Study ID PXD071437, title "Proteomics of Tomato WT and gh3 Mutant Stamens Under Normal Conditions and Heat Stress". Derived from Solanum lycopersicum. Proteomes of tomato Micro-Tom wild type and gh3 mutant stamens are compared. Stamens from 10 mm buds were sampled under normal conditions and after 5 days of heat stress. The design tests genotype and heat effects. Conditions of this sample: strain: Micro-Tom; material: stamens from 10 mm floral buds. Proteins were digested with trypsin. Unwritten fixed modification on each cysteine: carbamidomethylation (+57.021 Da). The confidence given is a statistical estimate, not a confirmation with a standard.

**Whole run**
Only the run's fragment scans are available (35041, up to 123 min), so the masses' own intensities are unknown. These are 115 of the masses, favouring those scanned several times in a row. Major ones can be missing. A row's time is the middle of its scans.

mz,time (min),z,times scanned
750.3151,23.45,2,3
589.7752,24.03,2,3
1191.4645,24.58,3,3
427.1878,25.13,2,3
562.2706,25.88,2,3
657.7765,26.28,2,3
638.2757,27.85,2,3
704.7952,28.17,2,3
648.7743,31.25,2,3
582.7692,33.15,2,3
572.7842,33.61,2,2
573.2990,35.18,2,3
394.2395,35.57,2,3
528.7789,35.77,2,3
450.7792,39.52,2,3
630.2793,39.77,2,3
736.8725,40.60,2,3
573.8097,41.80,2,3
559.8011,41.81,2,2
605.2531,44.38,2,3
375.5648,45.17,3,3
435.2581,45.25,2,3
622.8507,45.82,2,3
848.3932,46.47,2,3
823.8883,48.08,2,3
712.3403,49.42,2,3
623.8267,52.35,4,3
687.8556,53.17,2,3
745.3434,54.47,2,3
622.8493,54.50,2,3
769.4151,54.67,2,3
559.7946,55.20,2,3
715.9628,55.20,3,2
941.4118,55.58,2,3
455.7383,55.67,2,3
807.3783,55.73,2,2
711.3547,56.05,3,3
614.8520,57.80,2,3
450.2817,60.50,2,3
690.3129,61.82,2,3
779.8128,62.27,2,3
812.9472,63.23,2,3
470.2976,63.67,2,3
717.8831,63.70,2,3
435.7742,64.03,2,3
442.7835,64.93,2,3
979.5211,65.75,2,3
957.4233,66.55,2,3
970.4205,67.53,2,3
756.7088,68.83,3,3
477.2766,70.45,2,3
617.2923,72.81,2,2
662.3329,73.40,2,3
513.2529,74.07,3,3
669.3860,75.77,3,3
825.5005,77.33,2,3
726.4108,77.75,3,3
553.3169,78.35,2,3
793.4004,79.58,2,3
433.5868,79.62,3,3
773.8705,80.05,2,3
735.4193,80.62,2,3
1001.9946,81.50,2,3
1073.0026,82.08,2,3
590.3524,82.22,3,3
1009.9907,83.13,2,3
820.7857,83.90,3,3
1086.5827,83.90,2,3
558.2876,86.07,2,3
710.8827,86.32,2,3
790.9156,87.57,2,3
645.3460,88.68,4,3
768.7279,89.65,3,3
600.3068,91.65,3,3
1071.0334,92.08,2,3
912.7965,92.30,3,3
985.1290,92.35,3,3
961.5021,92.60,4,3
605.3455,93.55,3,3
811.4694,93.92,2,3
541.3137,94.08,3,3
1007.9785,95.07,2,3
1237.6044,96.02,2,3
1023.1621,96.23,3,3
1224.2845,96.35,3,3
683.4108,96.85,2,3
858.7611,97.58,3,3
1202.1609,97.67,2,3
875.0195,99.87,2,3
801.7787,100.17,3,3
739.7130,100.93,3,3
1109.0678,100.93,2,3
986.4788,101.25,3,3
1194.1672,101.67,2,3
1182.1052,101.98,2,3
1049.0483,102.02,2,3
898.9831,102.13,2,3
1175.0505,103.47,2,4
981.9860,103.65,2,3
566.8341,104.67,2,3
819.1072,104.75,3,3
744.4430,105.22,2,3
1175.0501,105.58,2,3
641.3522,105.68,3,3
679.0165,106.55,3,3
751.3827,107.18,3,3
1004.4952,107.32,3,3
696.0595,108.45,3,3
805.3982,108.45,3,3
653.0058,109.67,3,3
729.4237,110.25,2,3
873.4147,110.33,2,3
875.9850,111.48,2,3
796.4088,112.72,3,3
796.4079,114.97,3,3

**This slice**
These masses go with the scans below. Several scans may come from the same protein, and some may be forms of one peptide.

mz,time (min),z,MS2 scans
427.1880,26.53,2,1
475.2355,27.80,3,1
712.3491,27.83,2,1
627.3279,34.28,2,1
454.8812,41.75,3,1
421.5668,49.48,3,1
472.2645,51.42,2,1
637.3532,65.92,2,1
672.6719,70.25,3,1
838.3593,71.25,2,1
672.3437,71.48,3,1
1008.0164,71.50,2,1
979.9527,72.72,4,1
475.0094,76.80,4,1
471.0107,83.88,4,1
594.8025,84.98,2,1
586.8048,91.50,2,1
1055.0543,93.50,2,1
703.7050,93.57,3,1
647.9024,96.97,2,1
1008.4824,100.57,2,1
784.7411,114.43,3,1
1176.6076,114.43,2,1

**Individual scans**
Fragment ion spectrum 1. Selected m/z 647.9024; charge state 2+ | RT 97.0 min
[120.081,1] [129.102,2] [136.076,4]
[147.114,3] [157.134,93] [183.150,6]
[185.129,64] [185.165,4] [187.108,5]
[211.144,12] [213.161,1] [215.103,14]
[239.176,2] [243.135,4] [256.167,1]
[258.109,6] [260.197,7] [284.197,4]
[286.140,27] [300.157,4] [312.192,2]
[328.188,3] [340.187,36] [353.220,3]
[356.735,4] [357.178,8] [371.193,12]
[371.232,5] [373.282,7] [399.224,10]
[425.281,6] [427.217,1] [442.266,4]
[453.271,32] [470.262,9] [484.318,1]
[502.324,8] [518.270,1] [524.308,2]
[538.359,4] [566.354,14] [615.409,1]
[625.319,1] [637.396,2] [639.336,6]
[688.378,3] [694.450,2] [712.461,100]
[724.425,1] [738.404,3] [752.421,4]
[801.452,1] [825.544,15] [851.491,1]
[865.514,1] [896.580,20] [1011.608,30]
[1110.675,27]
Possible peptides:
1. AIVDAIPLEILK (near certain, 99%)
Peak identities: [(147.114, "y1"), (260.197, "y2"), (373.282, "y3"), (502.324, "y4"), (615.409, "y5"), (712.461, "y6"), (356.735, "y6(2+)"), (825.544, "y7"), (896.580, "y8"), (1011.608, "y9"), (1110.675, "y10"), (185.129, "b2"), (284.197, "b3"), (399.224, "b4"), (470.262, "b5"), (129.102, "y1-18"), (484.318, "y4-18"), (694.450, "y6-18"), (157.134, "a2"), (371.232, "a4"), (442.266, "a5"), (183.150, "internal IP-28"), (185.165, "internal IV-28"), (187.108, "internal VD-28"), (211.144, "internal IP"), (213.161, "internal IV"), (215.103, "internal VD"), (243.135, "internal LE"), (286.140, "internal VDA"), (300.157, "internal DAI"), (328.188, "internal IVD"), (340.187, "internal PLE"), (453.271, "internal IPLE"), (566.354, "internal PLEIL")]

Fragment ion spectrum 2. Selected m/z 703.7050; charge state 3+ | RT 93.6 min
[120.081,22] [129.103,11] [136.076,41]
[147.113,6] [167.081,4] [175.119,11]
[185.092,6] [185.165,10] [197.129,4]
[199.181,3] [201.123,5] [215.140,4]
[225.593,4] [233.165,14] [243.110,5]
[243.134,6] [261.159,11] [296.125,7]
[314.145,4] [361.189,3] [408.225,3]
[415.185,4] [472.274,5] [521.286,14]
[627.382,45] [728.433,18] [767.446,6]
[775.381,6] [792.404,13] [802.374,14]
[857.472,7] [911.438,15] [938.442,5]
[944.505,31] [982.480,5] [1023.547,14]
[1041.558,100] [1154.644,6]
Possible peptides:
1. IFFANQAYLPSETPELLR (near certain, 99%)
Peak identities: [(175.119, "y1"), (627.382, "y5"), (728.433, "y6"), (857.472, "y7"), (944.505, "y8"), (1041.558, "y9"), (521.286, "y9(2+)"), (1154.644, "y10"), (261.159, "b2"), (408.225, "b3"), (792.404, "b7"), (1023.547, "y9-18"), (775.381, "b7-17"), (938.442, "b8-17"), (233.165, "a2"), (167.081, "internal PS-18"), (185.092, "internal PS"), (215.140, "internal EL-28"), (243.110, "internal NQ"), (243.134, "internal EL"), (314.145, "internal ANQ"), (415.185, "internal PSET"), (120.081, "immonium F"), (136.076, "immonium Y")]

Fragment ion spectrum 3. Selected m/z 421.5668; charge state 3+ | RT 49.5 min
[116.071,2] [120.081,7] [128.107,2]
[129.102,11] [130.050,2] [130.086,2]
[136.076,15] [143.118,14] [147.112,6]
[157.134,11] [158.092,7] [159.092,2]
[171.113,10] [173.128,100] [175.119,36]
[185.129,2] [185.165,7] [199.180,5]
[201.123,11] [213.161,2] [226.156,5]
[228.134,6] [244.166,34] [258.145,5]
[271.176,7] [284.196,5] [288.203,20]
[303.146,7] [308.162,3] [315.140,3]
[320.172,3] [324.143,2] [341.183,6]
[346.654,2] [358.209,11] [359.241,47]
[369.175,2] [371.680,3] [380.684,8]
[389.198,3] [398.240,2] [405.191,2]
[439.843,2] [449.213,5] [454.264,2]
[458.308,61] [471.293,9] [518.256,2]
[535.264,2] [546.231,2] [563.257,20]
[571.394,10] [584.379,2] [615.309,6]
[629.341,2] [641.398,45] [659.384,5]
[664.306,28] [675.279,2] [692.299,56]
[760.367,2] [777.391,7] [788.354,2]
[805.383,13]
Possible peptides:
1. YRENELVALR (near certain, 99%)
Peak identities: [(175.119, "y1"), (288.203, "y2"), (359.241, "y3"), (458.308, "y4"), (571.394, "y5"), (320.172, "b2"), (449.213, "b3"), (563.257, "b4"), (692.299, "b5"), (346.654, "b5(2+)"), (805.383, "b6"), (158.092, "y1-17"), (271.176, "y2-17"), (303.146, "b2-17"), (546.231, "b4-17"), (675.279, "b5-17"), (788.354, "b6-17"), (535.264, "a4"), (664.306, "a5"), (777.391, "a6"), (143.118, "internal VA-28"), (157.134, "internal AL-28"), (171.113, "internal VA"), (185.129, "internal AL"), (185.165, "internal LV-28"), (213.161, "internal LV"), (284.196, "internal LVA"), (136.076, "immonium Y")]

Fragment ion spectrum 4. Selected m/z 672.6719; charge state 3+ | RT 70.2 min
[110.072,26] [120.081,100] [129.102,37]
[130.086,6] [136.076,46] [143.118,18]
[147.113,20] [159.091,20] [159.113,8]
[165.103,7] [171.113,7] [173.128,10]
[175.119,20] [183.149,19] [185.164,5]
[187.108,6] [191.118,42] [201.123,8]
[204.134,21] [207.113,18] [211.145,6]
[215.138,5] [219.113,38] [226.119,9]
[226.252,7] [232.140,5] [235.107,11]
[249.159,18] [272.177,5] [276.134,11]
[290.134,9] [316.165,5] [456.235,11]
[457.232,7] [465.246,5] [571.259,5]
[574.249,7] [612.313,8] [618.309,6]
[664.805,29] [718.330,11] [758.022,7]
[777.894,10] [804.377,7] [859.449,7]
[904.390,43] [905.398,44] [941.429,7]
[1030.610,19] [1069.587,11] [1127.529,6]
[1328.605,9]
Possible peptides:
1. VSFQLISNSVHDAN(deam)GLEGK (very likely, 90%)
Peak identities: [(147.113, "y1"), (204.134, "y2"), (618.309, "y6"), (804.377, "y8"), (941.429, "y9"), (1127.529, "y11"), (1328.605, "y13"), (664.805, "y13(2+)"), (777.894, "y15(2+)"), (187.108, "b2"), (129.102, "y1-18"), (130.086, "y1-17"), (316.165, "b3-18"), (159.113, "a2"), (110.072, "immonium H"), (120.081, "immonium F")]

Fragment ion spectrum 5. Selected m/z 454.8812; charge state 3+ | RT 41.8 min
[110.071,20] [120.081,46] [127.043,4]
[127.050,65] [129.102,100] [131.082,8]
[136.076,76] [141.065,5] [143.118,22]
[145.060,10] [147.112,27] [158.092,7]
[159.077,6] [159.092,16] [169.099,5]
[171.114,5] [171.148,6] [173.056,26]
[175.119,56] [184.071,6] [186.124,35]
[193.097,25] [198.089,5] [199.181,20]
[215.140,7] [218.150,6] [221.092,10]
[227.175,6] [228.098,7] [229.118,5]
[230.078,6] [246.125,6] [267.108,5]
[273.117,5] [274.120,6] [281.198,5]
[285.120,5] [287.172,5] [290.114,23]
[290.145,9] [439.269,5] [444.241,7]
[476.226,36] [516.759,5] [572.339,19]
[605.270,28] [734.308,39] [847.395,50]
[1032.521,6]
Possible peptides:
1. GDGTGKLEEWDR (near certain, 99%)
Peak identities: [(175.119, "y1"), (290.145, "y2"), (476.226, "y3"), (605.270, "y4"), (734.308, "y5"), (847.395, "y6"), (1032.521, "y8"), (516.759, "y8(2+)"), (173.056, "b2"), (230.078, "b3"), (158.092, "y1-17"), (273.117, "y2-17"), (145.060, "a2"), (287.172, "internal TGK"), (159.092, "immonium W")]

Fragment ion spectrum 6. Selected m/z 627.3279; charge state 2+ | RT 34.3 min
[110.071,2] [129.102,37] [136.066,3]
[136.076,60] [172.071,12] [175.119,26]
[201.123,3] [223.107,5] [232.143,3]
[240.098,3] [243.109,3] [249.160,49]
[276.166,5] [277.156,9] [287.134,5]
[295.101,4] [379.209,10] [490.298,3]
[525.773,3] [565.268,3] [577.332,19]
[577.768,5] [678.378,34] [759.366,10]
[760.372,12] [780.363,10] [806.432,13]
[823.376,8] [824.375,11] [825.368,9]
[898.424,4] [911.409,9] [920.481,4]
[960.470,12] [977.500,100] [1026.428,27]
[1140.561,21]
Possible peptides:
1. IYGNQTSTITR (near certain, 99%)
Peak identities: [(175.119, "y1"), (276.166, "y2"), (490.298, "y4"), (577.332, "y5"), (678.378, "y6"), (806.432, "y7"), (920.481, "y8"), (977.500, "y9"), (1140.561, "y10"), (277.156, "b2"), (960.470, "b9-18"), (249.160, "a2"), (172.071, "internal GN"), (243.109, "internal NQ"), (136.076, "immonium Y")]
Probable co-eluting peptide: VKDMSQADFGR (2+, m/z 627.30): y3 379.209, y7 780.363, y8 911.409, y9 1026.428

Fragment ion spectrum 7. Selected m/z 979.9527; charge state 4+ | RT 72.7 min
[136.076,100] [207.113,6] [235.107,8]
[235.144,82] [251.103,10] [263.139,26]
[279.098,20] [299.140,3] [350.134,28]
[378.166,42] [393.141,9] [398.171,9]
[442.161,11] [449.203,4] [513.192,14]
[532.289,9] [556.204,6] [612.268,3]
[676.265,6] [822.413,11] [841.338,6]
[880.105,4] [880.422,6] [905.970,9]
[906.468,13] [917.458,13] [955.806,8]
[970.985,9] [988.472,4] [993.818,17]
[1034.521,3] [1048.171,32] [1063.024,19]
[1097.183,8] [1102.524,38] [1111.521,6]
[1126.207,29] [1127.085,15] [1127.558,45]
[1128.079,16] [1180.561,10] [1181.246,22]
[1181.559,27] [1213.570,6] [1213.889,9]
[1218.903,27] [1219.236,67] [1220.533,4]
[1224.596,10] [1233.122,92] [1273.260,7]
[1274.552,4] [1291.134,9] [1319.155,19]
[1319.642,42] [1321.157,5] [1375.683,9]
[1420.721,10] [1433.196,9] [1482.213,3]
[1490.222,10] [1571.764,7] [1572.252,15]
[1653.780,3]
Possible peptides:
1. VYDYAYYNDLGDPDKGQEYARPVLGGSSQYPYPR (very likely, 90%)
Peak identities: [(532.289, "y4"), (1111.521, "y10"), (1224.596, "y11"), (1420.721, "y13"), (905.970, "y16(2+)"), (1034.521, "y18(2+)"), (1063.024, "y19(2+)"), (1127.085, "y20(2+)"), (1233.122, "y22(2+)"), (822.413, "y22(3+)"), (1319.155, "y24(2+)"), (1375.683, "y25(2+)"), (917.458, "y25(3+)"), (1433.196, "y26(2+)"), (955.806, "y26(3+)"), (1490.222, "y27(2+)"), (993.818, "y27(3+)"), (1571.764, "y28(2+)"), (1048.171, "y28(3+)"), (1102.524, "y29(3+)"), (1126.207, "y30(3+)"), (1180.561, "y31(3+)"), (1218.903, "y32(3+)"), (1273.260, "y33(3+)"), (263.139, "b2"), (378.166, "b3"), (612.268, "b5"), (235.144, "a2"), (207.113, "internal YA-28"), (235.107, "internal YA"), (251.103, "internal YD-28"), (279.098, "internal YD"), (350.134, "internal DYA"), (393.141, "internal YND"), (398.171, "internal YAY"), (442.161, "internal YDY"), (556.204, "internal YYND"), (136.076, "immonium Y"), (906.468, "y16(2+) 13C"), (1219.236, "y32(3+) 13C")]

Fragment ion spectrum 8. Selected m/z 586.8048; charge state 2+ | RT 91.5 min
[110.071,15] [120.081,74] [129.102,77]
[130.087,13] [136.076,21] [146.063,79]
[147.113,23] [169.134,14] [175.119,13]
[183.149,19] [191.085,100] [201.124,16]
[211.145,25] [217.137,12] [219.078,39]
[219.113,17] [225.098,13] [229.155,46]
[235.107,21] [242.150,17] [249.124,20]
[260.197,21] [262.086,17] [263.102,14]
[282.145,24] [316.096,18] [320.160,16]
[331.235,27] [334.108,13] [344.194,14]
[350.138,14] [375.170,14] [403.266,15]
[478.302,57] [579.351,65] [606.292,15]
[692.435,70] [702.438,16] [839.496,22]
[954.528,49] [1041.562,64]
Possible peptides:
1. MSDFLTFALK (near certain, 99%)
Peak identities: [(147.113, "y1"), (260.197, "y2"), (331.235, "y3"), (478.302, "y4"), (579.351, "y5"), (692.435, "y6"), (839.496, "y7"), (954.528, "y8"), (1041.562, "y9"), (219.078, "b2"), (334.108, "b3"), (129.102, "y1-18"), (130.087, "y1-17"), (316.096, "b3-18"), (191.085, "a2"), (219.113, "internal FA"), (235.107, "internal DF-28"), (249.124, "internal TF"), (263.102, "internal DF"), (320.160, "internal TFA"), (120.081, "immonium F")]

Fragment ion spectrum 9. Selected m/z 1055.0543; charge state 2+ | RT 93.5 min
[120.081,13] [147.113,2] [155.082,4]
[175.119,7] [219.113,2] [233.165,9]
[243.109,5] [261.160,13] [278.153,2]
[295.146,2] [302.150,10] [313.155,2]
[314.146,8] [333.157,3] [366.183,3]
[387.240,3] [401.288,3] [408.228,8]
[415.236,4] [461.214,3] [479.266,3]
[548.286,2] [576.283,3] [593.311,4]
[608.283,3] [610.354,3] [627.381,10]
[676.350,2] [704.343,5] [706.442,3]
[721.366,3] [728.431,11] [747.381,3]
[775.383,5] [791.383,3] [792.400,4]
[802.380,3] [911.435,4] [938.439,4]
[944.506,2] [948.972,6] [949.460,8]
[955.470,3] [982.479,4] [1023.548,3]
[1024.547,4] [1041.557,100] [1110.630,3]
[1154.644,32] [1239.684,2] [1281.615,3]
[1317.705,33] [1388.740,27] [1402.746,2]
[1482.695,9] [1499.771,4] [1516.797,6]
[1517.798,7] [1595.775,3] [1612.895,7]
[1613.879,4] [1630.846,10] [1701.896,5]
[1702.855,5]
The same neutral mass as scan 2, in a different charge state and at about the same time. Shared peaks include that scan's b3, b7, y1, y5, y6, y8, y9 and y10.
Possible peptides:
1. IFFANQAYLPSETPELLR (near certain, 99%)
Peak identities: [(175.119, "y1"), (401.288, "y3"), (627.381, "y5"), (728.431, "y6"), (944.506, "y8"), (1041.557, "y9"), (1154.644, "y10"), (1317.705, "y11"), (1388.740, "y12"), (1516.797, "y13"), (1630.846, "y14"), (1701.896, "y15"), (261.160, "b2"), (408.228, "b3"), (479.266, "b4"), (593.311, "b5"), (721.366, "b6"), (792.400, "b7"), (955.470, "b8"), (610.354, "y5-17"), (1023.548, "y9-18"), (1499.771, "y13-17"), (576.283, "b5-17"), (704.343, "b6-17"), (775.383, "b7-17"), (938.439, "b8-17"), (233.165, "a2"), (219.113, "internal FA"), (243.109, "internal NQ"), (295.146, "internal FF"), (314.146, "internal ANQ"), (333.157, "internal FAN"), (366.183, "internal FFA"), (461.214, "internal FANQ"), (120.081, "immonium F"), (1517.798, "y13 13C")]

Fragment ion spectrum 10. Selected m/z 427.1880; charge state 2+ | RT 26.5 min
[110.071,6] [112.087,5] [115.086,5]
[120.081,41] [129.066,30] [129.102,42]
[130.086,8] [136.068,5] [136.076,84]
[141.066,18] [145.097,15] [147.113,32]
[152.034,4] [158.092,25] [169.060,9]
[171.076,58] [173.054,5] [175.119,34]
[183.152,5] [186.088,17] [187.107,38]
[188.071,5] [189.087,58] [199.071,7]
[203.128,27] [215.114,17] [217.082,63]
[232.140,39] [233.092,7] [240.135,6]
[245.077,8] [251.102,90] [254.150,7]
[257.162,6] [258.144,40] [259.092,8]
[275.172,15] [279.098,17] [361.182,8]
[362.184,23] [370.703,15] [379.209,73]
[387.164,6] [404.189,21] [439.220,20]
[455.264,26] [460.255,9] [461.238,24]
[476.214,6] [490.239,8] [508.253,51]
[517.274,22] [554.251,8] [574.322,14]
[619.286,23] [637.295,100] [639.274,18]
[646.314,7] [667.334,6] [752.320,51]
Possible peptides:
1. TDEEFGR (near certain, 99%)
Peak identities: [(175.119, "y1"), (232.140, "y2"), (379.209, "y3"), (508.253, "y4"), (637.295, "y5"), (752.320, "y6"), (217.082, "b2"), (158.092, "y1-17"), (215.114, "y2-17"), (362.184, "y3-17"), (490.239, "y4-18"), (619.286, "y5-18"), (199.071, "b2-18"), (189.087, "a2"), (245.077, "internal DE"), (259.092, "internal EE"), (112.087, "immonium R-17"), (120.081, "immonium F")]

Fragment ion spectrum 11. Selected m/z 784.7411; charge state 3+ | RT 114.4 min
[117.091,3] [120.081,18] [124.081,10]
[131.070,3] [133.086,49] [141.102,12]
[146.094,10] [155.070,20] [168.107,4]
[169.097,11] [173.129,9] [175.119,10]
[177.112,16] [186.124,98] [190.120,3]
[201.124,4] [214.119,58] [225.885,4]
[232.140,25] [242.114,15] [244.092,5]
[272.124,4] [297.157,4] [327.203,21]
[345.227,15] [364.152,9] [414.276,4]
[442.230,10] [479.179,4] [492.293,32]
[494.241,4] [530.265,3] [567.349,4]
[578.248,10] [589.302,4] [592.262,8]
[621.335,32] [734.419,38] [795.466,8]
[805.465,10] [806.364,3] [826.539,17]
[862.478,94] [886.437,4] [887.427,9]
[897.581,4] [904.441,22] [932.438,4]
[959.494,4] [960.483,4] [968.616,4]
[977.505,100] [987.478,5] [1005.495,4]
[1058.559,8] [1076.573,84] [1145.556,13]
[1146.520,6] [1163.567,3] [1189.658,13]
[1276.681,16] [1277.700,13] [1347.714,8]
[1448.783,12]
Possible peptides:
1. NVLDFTDVTASIVDGALEFLGR (near certain, 99%)
Peak identities: [(175.119, "y1"), (232.140, "y2"), (345.227, "y3"), (492.293, "y4"), (621.335, "y5"), (734.419, "y6"), (805.465, "y7"), (862.478, "y8"), (977.505, "y9"), (1076.573, "y10"), (1189.658, "y11"), (1276.681, "y12"), (1448.783, "y14"), (214.119, "b2"), (327.203, "b3"), (442.230, "b4"), (589.302, "b5"), (904.441, "b8"), (1005.495, "b9"), (1163.567, "b11"), (959.494, "y9-18"), (960.483, "y9-17"), (1058.559, "y10-18"), (886.437, "b8-18"), (987.478, "b9-18"), (1145.556, "b11-18"), (186.124, "a2"), (173.129, "internal VT-28"), (201.124, "internal VT"), (244.092, "internal DGA"), (272.124, "internal VDG"), (364.152, "internal DFT"), (479.179, "internal DFTD"), (120.081, "immonium F")]

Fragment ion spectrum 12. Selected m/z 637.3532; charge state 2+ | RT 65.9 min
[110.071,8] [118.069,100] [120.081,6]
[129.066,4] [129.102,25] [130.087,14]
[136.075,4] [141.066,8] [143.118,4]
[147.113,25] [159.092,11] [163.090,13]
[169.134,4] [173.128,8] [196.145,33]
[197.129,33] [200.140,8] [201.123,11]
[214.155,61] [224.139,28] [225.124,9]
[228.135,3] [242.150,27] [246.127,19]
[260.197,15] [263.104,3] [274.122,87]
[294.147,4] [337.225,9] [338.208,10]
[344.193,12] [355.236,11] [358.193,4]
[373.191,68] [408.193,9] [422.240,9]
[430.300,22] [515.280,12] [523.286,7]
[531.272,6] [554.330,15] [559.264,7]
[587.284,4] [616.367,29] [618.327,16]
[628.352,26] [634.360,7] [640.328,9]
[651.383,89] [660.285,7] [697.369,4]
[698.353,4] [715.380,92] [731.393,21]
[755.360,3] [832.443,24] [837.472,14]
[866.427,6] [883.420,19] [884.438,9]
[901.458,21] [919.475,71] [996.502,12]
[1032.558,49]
Possible peptides:
1. QLLSTDGEGLLK (near certain, 99%)
Peak identities: [(147.113, "y1"), (260.197, "y2"), (430.300, "y4"), (616.367, "y6"), (731.393, "y7"), (832.443, "y8"), (919.475, "y9"), (1032.558, "y10"), (242.150, "b2"), (355.236, "b3"), (129.102, "y1-18"), (130.087, "y1-17"), (901.458, "y9-18"), (224.139, "b2-18"), (225.124, "b2-17"), (337.225, "b3-18"), (338.208, "b3-17"), (640.328, "b6-18"), (883.420, "b9-18"), (996.502, "b10-18"), (214.155, "a2"), (628.352, "precursor-18(2+)")]

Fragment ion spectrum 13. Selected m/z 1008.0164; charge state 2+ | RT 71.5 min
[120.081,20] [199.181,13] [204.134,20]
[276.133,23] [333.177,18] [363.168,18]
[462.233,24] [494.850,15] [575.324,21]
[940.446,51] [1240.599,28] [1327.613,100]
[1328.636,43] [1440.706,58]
Compared with scan 4, this peptide measures about 0.98 Da lighter. Recurring here: scan 4's y2. Moved by the same mass: that scan's y9 to 940.446, y13 to 1327.613.
Possible peptides:
1. VSFQLISNSVHDANGLEGK (very likely, 90%)
Peak identities: [(204.134, "y2"), (333.177, "y3"), (940.446, "y9"), (1240.599, "y12"), (1327.613, "y13"), (1440.706, "y14"), (462.233, "b4"), (575.324, "b5"), (276.133, "internal FQ"), (363.168, "internal SFQ"), (120.081, "immonium F")]

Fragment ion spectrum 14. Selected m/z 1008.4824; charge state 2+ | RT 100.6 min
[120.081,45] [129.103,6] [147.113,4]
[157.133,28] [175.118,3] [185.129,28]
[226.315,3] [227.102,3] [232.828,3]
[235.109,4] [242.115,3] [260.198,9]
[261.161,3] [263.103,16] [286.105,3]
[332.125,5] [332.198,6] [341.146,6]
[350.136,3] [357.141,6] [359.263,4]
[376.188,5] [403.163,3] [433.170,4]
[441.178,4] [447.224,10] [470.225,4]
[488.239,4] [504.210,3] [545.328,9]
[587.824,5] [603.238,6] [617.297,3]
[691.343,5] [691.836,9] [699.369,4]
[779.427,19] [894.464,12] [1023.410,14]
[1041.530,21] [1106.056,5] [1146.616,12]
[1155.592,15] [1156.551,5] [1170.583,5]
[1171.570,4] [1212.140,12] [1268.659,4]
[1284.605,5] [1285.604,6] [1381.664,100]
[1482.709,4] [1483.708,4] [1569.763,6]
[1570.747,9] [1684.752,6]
Possible peptides:
1. ALFDSTPNEFDSFADVLK (near certain, 99%)
Peak identities: [(147.113, "y1"), (260.198, "y2"), (359.263, "y3"), (545.328, "y5"), (779.427, "y7"), (894.464, "y8"), (1041.530, "y9"), (1170.583, "y10"), (1284.605, "y11"), (1381.664, "y12"), (691.343, "y12(2+)"), (1482.709, "y13"), (1569.763, "y14"), (1684.752, "y15"), (185.129, "b2"), (332.198, "b3"), (447.224, "b4"), (129.103, "y1-18"), (617.297, "b6-18"), (157.133, "a2"), (235.109, "internal SF"), (261.161, "internal LF"), (263.103, "internal FD"), (332.125, "internal FDS-18"), (341.146, "internal PNE"), (350.136, "internal FDS"), (376.188, "internal LFD"), (603.238, "internal PNEFD"), (120.081, "immonium F"), (1285.604, "y11 13C"), (1483.708, "y13 13C")]

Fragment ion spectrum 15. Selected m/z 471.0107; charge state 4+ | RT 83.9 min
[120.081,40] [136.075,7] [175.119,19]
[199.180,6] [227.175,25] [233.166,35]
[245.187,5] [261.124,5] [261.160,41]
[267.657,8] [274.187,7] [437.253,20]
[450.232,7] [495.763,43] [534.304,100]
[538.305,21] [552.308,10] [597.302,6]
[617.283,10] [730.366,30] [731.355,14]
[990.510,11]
Possible peptides:
1. LFILNHHDILMPYVR (near certain, 99%)
Peak identities: [(175.119, "y1"), (274.187, "y2"), (437.253, "y3"), (534.304, "y4"), (267.657, "y4(2+)"), (261.160, "b2"), (990.510, "b8"), (495.763, "b8(2+)"), (552.308, "b9(2+)"), (233.166, "a2"), (199.180, "internal IL-28"), (227.175, "internal IL"), (261.124, "internal PY"), (120.081, "immonium F"), (136.075, "immonium Y")]

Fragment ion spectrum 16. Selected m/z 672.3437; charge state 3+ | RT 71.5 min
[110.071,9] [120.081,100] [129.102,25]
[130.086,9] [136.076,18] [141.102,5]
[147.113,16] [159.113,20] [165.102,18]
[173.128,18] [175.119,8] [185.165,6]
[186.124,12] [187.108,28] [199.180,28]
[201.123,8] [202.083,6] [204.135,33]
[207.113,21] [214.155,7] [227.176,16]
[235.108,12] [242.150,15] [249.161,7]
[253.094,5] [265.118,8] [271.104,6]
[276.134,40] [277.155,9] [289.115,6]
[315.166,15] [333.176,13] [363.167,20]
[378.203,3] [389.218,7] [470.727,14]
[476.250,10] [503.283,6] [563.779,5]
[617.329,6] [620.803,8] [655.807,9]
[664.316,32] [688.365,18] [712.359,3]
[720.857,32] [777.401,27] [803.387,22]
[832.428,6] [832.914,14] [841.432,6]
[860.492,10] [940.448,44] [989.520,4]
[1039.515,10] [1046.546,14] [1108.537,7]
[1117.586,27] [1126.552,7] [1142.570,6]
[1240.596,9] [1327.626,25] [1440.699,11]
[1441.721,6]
The same neutral mass as scan 13, in a different charge state and at about the same time. Shared peaks include that scan's y2, y3, y9, y12, y13 and y14.
Possible peptides:
1. VSFQLISNSVHDANGLEGK (near certain, 99%)
Peak identities: [(147.113, "y1"), (204.135, "y2"), (333.176, "y3"), (503.283, "y5"), (617.329, "y6"), (688.365, "y7"), (803.387, "y8"), (940.448, "y9"), (470.727, "y9(2+)"), (1039.515, "y10"), (1126.552, "y11"), (563.779, "y11(2+)"), (1240.596, "y12"), (620.803, "y12(2+)"), (1327.626, "y13"), (664.316, "y13(2+)"), (1440.699, "y14"), (720.857, "y14(2+)"), (777.401, "y15(2+)"), (841.432, "y16(2+)"), (187.108, "b2"), (129.102, "y1-18"), (130.086, "y1-17"), (186.124, "y2-18"), (315.166, "y3-18"), (1108.537, "y11-18"), (655.807, "y13-17(2+)"), (832.428, "y16-18(2+)"), (832.914, "b16-18(2+)"), (159.113, "a2"), (173.128, "internal IS-28"), (199.180, "internal LI-28"), (201.123, "internal IS"), (202.083, "internal SN"), (207.113, "internal SF-28"), (214.155, "internal QL-28"), (227.176, "internal LI"), (235.108, "internal SF"), (242.150, "internal QL"), (253.094, "internal HD"), (271.104, "internal SNS-18"), (276.134, "internal FQ"), (289.115, "internal SNS"), (363.167, "internal SFQ"), (389.218, "internal FQL"), (476.250, "internal SFQL"), (110.071, "immonium H"), (120.081, "immonium F")]

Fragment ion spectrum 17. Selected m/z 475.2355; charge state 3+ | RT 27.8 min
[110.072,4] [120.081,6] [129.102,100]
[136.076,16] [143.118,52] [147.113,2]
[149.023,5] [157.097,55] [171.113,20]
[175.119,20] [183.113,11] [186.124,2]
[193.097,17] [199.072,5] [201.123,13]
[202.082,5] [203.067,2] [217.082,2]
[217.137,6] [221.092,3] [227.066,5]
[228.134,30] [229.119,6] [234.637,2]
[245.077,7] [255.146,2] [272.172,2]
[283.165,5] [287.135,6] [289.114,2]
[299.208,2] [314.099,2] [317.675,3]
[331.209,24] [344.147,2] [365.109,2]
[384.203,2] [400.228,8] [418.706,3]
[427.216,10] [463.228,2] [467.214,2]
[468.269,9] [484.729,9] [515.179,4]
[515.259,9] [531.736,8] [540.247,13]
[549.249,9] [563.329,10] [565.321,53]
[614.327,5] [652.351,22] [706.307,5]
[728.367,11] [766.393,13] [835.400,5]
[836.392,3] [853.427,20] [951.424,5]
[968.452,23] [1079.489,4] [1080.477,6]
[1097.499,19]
Possible peptides:
1. GVAVEDSNSPHGVR (near certain, 99%)
Peak identities: [(175.119, "y1"), (331.209, "y3"), (468.269, "y4"), (234.637, "y4(2+)"), (565.321, "y5"), (283.165, "y5(2+)"), (652.351, "y6"), (766.393, "y7"), (853.427, "y8"), (427.216, "y8(2+)"), (968.452, "y9"), (484.729, "y9(2+)"), (1097.499, "y10"), (549.249, "y10(2+)"), (157.097, "b2"), (228.134, "b3"), (317.675, "y6-18(2+)"), (836.392, "y8-17"), (418.706, "y8-17(2+)"), (951.424, "y9-17"), (1079.489, "y10-18"), (1080.477, "y10-17"), (540.247, "y10-18(2+)"), (129.102, "a2"), (143.118, "internal VA-28"), (171.113, "internal VA"), (201.123, "internal VE-28"), (202.082, "internal SN"), (203.067, "internal DS"), (217.082, "internal ED-28"), (227.066, "internal ED-18"), (229.119, "internal VE"), (245.077, "internal ED"), (289.114, "internal SNS"), (344.147, "internal VED"), (110.072, "immonium H")]

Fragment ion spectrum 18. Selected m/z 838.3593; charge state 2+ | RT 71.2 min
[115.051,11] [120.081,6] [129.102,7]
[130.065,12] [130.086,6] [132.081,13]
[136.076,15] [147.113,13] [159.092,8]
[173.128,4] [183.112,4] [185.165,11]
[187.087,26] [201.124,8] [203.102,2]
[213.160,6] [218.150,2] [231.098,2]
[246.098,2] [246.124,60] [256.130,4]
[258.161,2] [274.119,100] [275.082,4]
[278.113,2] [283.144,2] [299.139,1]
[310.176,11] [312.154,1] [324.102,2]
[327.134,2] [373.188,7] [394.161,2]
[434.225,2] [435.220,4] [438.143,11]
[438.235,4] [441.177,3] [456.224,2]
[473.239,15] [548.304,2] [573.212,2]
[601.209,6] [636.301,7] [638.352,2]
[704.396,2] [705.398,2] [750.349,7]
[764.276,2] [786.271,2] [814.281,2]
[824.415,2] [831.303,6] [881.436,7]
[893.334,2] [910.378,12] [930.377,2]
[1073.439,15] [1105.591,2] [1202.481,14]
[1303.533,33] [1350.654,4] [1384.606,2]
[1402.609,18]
Possible peptides:
1. SWVTEYCNYYYK (near certain, 99%)
Peak identities: [(147.113, "y1"), (310.176, "y2"), (473.239, "y3"), (636.301, "y4"), (750.349, "y5"), (910.378, "y6"), (1073.439, "y7"), (1202.481, "y8"), (1303.533, "y9"), (1402.609, "y10"), (274.119, "b2"), (373.188, "b3"), (129.102, "y1-18"), (130.086, "y1-17"), (456.224, "b4-18"), (246.124, "a2"), (173.128, "internal VT-28"), (183.112, "internal VT-18"), (201.124, "internal VT"), (203.102, "internal TE-28"), (231.098, "internal TE"), (275.082, "internal CN"), (278.113, "internal NY"), (299.139, "internal YY-28"), (324.102, "internal YC"), (327.134, "internal YY"), (394.161, "internal TEY"), (438.143, "internal YCN"), (441.177, "internal NYY"), (601.209, "internal YCNY"), (136.076, "immonium Y"), (159.092, "immonium W")]

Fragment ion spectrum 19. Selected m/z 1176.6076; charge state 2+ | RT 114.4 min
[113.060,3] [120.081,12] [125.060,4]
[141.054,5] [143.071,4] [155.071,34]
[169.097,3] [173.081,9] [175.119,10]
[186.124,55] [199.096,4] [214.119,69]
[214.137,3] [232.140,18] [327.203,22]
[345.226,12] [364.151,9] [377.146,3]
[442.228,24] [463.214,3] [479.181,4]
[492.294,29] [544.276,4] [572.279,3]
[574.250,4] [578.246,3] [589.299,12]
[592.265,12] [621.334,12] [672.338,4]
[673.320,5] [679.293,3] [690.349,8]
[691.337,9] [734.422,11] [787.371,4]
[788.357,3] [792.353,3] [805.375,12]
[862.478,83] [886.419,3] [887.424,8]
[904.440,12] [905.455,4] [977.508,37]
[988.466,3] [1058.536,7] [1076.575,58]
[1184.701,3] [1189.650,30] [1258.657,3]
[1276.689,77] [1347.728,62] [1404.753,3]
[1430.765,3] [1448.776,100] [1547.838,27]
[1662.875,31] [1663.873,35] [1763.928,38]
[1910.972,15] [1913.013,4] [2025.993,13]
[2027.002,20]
Same neutral mass as scan 11, in a different charge state and at about the same time. The peaks in common include scan 11's y5, y6, y8, y9, y10, y11, y12 and y14.
Possible peptides:
1. NVLDFTDVTASIVDGALEFLGR (near certain, 99%)
Peak identities: [(175.119, "y1"), (232.140, "y2"), (345.226, "y3"), (492.294, "y4"), (621.334, "y5"), (734.422, "y6"), (862.478, "y8"), (977.508, "y9"), (1076.575, "y10"), (1189.650, "y11"), (1276.689, "y12"), (1347.728, "y13"), (1448.776, "y14"), (1547.838, "y15"), (1662.875, "y16"), (1763.928, "y17"), (1910.972, "y18"), (2025.993, "y19"), (214.119, "b2"), (327.203, "b3"), (442.228, "b4"), (589.299, "b5"), (690.349, "b6"), (805.375, "b7"), (904.440, "b8"), (1430.765, "y14-18"), (572.279, "b5-17"), (672.338, "b6-18"), (673.320, "b6-17"), (787.371, "b7-18"), (788.357, "b7-17"), (887.424, "b8-17"), (988.466, "b9-17"), (186.124, "a2"), (364.151, "internal DFT"), (479.181, "internal DFTD"), (120.081, "immonium F"), (1663.873, "y16 13C"), (2027.002, "y19 13C")]

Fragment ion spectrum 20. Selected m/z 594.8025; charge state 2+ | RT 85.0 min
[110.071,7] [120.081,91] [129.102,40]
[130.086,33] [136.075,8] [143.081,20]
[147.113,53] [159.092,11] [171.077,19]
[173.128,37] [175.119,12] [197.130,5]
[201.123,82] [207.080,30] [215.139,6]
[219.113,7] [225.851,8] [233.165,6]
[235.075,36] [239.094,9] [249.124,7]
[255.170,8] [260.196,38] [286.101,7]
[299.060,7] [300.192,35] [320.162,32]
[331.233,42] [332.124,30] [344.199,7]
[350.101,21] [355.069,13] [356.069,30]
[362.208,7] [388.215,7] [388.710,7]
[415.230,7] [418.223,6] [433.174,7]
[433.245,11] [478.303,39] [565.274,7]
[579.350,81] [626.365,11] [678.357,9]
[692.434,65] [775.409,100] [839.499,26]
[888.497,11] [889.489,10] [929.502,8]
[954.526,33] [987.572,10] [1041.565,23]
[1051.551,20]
Relative to scan 8, the neutral mass is about 16.00 Da heavier. Recurring here: that scan's y2, y3, y4, y5, y6, y7, y8 and y9. Shifted by that mass: that scan's b2 to 235.075, b3 to 350.101.
Possible peptides:
1. M(ox)SDFLTFALK (near certain, 99%)
Peak identities: [(147.113, "y1"), (260.196, "y2"), (331.233, "y3"), (478.303, "y4"), (579.350, "y5"), (692.434, "y6"), (839.499, "y7"), (954.526, "y8"), (1041.565, "y9"), (235.075, "b2"), (350.101, "b3"), (129.102, "y1-18"), (130.086, "y1-17"), (171.077, "b2-64"), (286.101, "b3-64"), (433.174, "b4-64"), (207.080, "a2"), (197.130, "internal LT-18"), (215.139, "internal LT"), (219.113, "internal FA"), (249.124, "internal TF"), (320.162, "internal TFA"), (344.199, "internal FLT-18"), (362.208, "internal FLT"), (433.245, "internal LTFA"), (120.081, "immonium F")]

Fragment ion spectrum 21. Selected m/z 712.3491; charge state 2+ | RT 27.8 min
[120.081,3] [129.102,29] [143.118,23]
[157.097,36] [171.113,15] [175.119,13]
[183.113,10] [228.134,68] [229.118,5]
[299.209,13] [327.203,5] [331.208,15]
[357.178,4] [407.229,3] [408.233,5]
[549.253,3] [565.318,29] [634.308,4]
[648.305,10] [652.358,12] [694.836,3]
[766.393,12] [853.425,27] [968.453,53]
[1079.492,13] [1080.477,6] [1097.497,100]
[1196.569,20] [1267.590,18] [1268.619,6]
Same neutral mass as scan 17, in a different charge state and at about the same time. Recurring here: scan 17's y3, y5, y6, y7, y8, y9, y10 and y10(2+).
Possible peptides:
1. GVAVEDSNSPHGVR (near certain, 99%)
Peak identities: [(175.119, "y1"), (331.208, "y3"), (565.318, "y5"), (652.358, "y6"), (766.393, "y7"), (853.425, "y8"), (968.453, "y9"), (1097.497, "y10"), (549.253, "y10(2+)"), (1196.569, "y11"), (1267.590, "y12"), (634.308, "y12(2+)"), (157.097, "b2"), (228.134, "b3"), (327.203, "b4"), (1079.492, "y10-18"), (1080.477, "y10-17"), (129.102, "a2"), (299.209, "a4"), (143.118, "internal VA-28"), (171.113, "internal VA"), (229.118, "internal VE")]

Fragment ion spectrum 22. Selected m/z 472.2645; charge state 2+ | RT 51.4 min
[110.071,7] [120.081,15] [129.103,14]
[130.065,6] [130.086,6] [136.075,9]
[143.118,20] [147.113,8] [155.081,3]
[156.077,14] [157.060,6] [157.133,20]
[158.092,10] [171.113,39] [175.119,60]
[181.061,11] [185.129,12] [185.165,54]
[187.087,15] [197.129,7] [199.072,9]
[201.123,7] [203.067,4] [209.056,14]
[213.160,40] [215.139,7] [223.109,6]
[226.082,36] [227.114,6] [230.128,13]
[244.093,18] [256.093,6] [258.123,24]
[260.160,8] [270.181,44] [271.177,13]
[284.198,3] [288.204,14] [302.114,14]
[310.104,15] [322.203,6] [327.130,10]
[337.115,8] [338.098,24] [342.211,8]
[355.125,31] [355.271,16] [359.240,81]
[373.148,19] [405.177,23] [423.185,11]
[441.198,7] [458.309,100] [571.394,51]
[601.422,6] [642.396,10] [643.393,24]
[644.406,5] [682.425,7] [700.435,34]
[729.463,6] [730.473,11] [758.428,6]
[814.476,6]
Compared with scan 3, this peptide measures about 319.16 Da lighter. Shared peaks include that scan's y1, y2, y3, y4 and y5. Moved by the same mass: scan 3's b4 to 244.093 (b2 here).
Possible peptides:
1. ENELVALR (near certain, 99%)
Peak identities: [(175.119, "y1"), (288.204, "y2"), (359.240, "y3"), (458.309, "y4"), (571.394, "y5"), (700.435, "y6"), (814.476, "y7"), (244.093, "b2"), (158.092, "y1-17"), (271.177, "y2-17"), (342.211, "y3-17"), (682.425, "y6-18"), (226.082, "b2-18"), (355.125, "b3-18"), (143.118, "internal VA-28"), (157.133, "internal AL-28"), (171.113, "internal VA"), (185.129, "internal AL"), (185.165, "internal LV-28"), (213.160, "internal LV"), (284.198, "internal LVA")]

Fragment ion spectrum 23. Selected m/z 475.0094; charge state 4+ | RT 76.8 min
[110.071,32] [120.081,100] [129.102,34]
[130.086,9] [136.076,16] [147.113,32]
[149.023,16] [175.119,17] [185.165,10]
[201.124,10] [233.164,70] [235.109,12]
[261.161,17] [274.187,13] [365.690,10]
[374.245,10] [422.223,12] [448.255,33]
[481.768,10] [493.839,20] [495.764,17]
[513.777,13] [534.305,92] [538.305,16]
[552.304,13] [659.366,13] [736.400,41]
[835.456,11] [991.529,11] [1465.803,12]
Compared with scan 15, the neutral mass is about 15.99 Da heavier. Recurring here: scan 15's b2, b8(2+), b9(2+), y1, y2 and y4.
Possible peptides:
1. LFILNHHDILM(ox)PYVR (near certain, 99%)
Peak identities: [(175.119, "y1"), (274.187, "y2"), (534.305, "y4"), (261.161, "b2"), (374.245, "b3"), (495.764, "b8(2+)"), (552.304, "b9(2+)"), (233.164, "a2"), (110.071, "immonium H"), (120.081, "immonium F"), (136.076, "immonium Y")]

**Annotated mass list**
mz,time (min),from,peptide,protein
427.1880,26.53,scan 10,TDEEFGR,Lipoxygenase (A0A3Q7EN15)
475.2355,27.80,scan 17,GVAVEDSNSPHGVR,Lipoxygenase (A0A3Q7EN15)
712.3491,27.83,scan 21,GVAVEDSNSPHGVR,Lipoxygenase (A0A3Q7EN15)
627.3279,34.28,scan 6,IYGNQTSTITR,Lipoxygenase (A0A3Q7EN15)
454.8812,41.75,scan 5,GDGTGKLEEWDR,Lipoxygenase (A0A3Q7EN15)
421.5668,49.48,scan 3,YRENELVALR,Lipoxygenase (A0A3Q7EN15)
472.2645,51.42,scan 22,ENELVALR,Lipoxygenase (A0A3Q7EN15)
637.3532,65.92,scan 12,QLLSTDGEGLLK,Lipoxygenase (A0A3Q7EN15)
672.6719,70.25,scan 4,VSFQLISNSVHDAN(deam)GLEGK,Lipoxygenase (A0A3Q7EN15)
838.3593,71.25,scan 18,SWVTEYCNYYYK,Lipoxygenase (A0A3Q7EN15)
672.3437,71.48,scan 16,VSFQLISNSVHDANGLEGK,Lipoxygenase (A0A3Q7EN15)
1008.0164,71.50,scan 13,VSFQLISNSVHDANGLEGK,Lipoxygenase (A0A3Q7EN15)
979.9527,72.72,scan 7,VYDYAYYNDLGDPDKGQEYARPVLGGSSQYPYPR,Lipoxygenase (A0A3Q7EN15)
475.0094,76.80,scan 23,LFILNHHDILM(ox)PYVR,Lipoxygenase (A0A3Q7EN15)
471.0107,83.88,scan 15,LFILNHHDILMPYVR,Lipoxygenase (A0A3Q7EN15)
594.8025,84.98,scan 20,M(ox)SDFLTFALK,Lipoxygenase (A0A3Q7EN15)
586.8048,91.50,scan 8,MSDFLTFALK,Lipoxygenase (A0A3Q7EN15)
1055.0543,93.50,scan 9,IFFANQAYLPSETPELLR,Lipoxygenase (A0A3Q7EN15)
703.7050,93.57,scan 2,IFFANQAYLPSETPELLR,Lipoxygenase (A0A3Q7EN15)
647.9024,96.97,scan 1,AIVDAIPLEILK,Lipoxygenase (A0A3Q7EN15)
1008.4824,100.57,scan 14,ALFDSTPNEFDSFADVLK,Lipoxygenase (A0A3Q7EN15)
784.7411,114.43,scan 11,NVLDFTDVTASIVDGALEFLGR,Lipoxygenase (A0A3Q7EN15)
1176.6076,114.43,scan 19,NVLDFTDVTASIVDGALEFLGR,Lipoxygenase (A0A3Q7EN15)

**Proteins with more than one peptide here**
- Scans 1, 2, 3, 4, 5, 6, 7, 8, 9, 10, 11, 12, 13, 14, 15, 16, 17, 18, 19, 20, 21, 22 and 23: 16 peptides of Lipoxygenase (A0A3Q7EN15). These scans cover residues 25-46, 112-121, 133-150, 166-189, 205-211, 238-248, 257-271, 442-455, 476-487, 588-609, 611-629, 715-732 and 756-789 of its 1520 residues.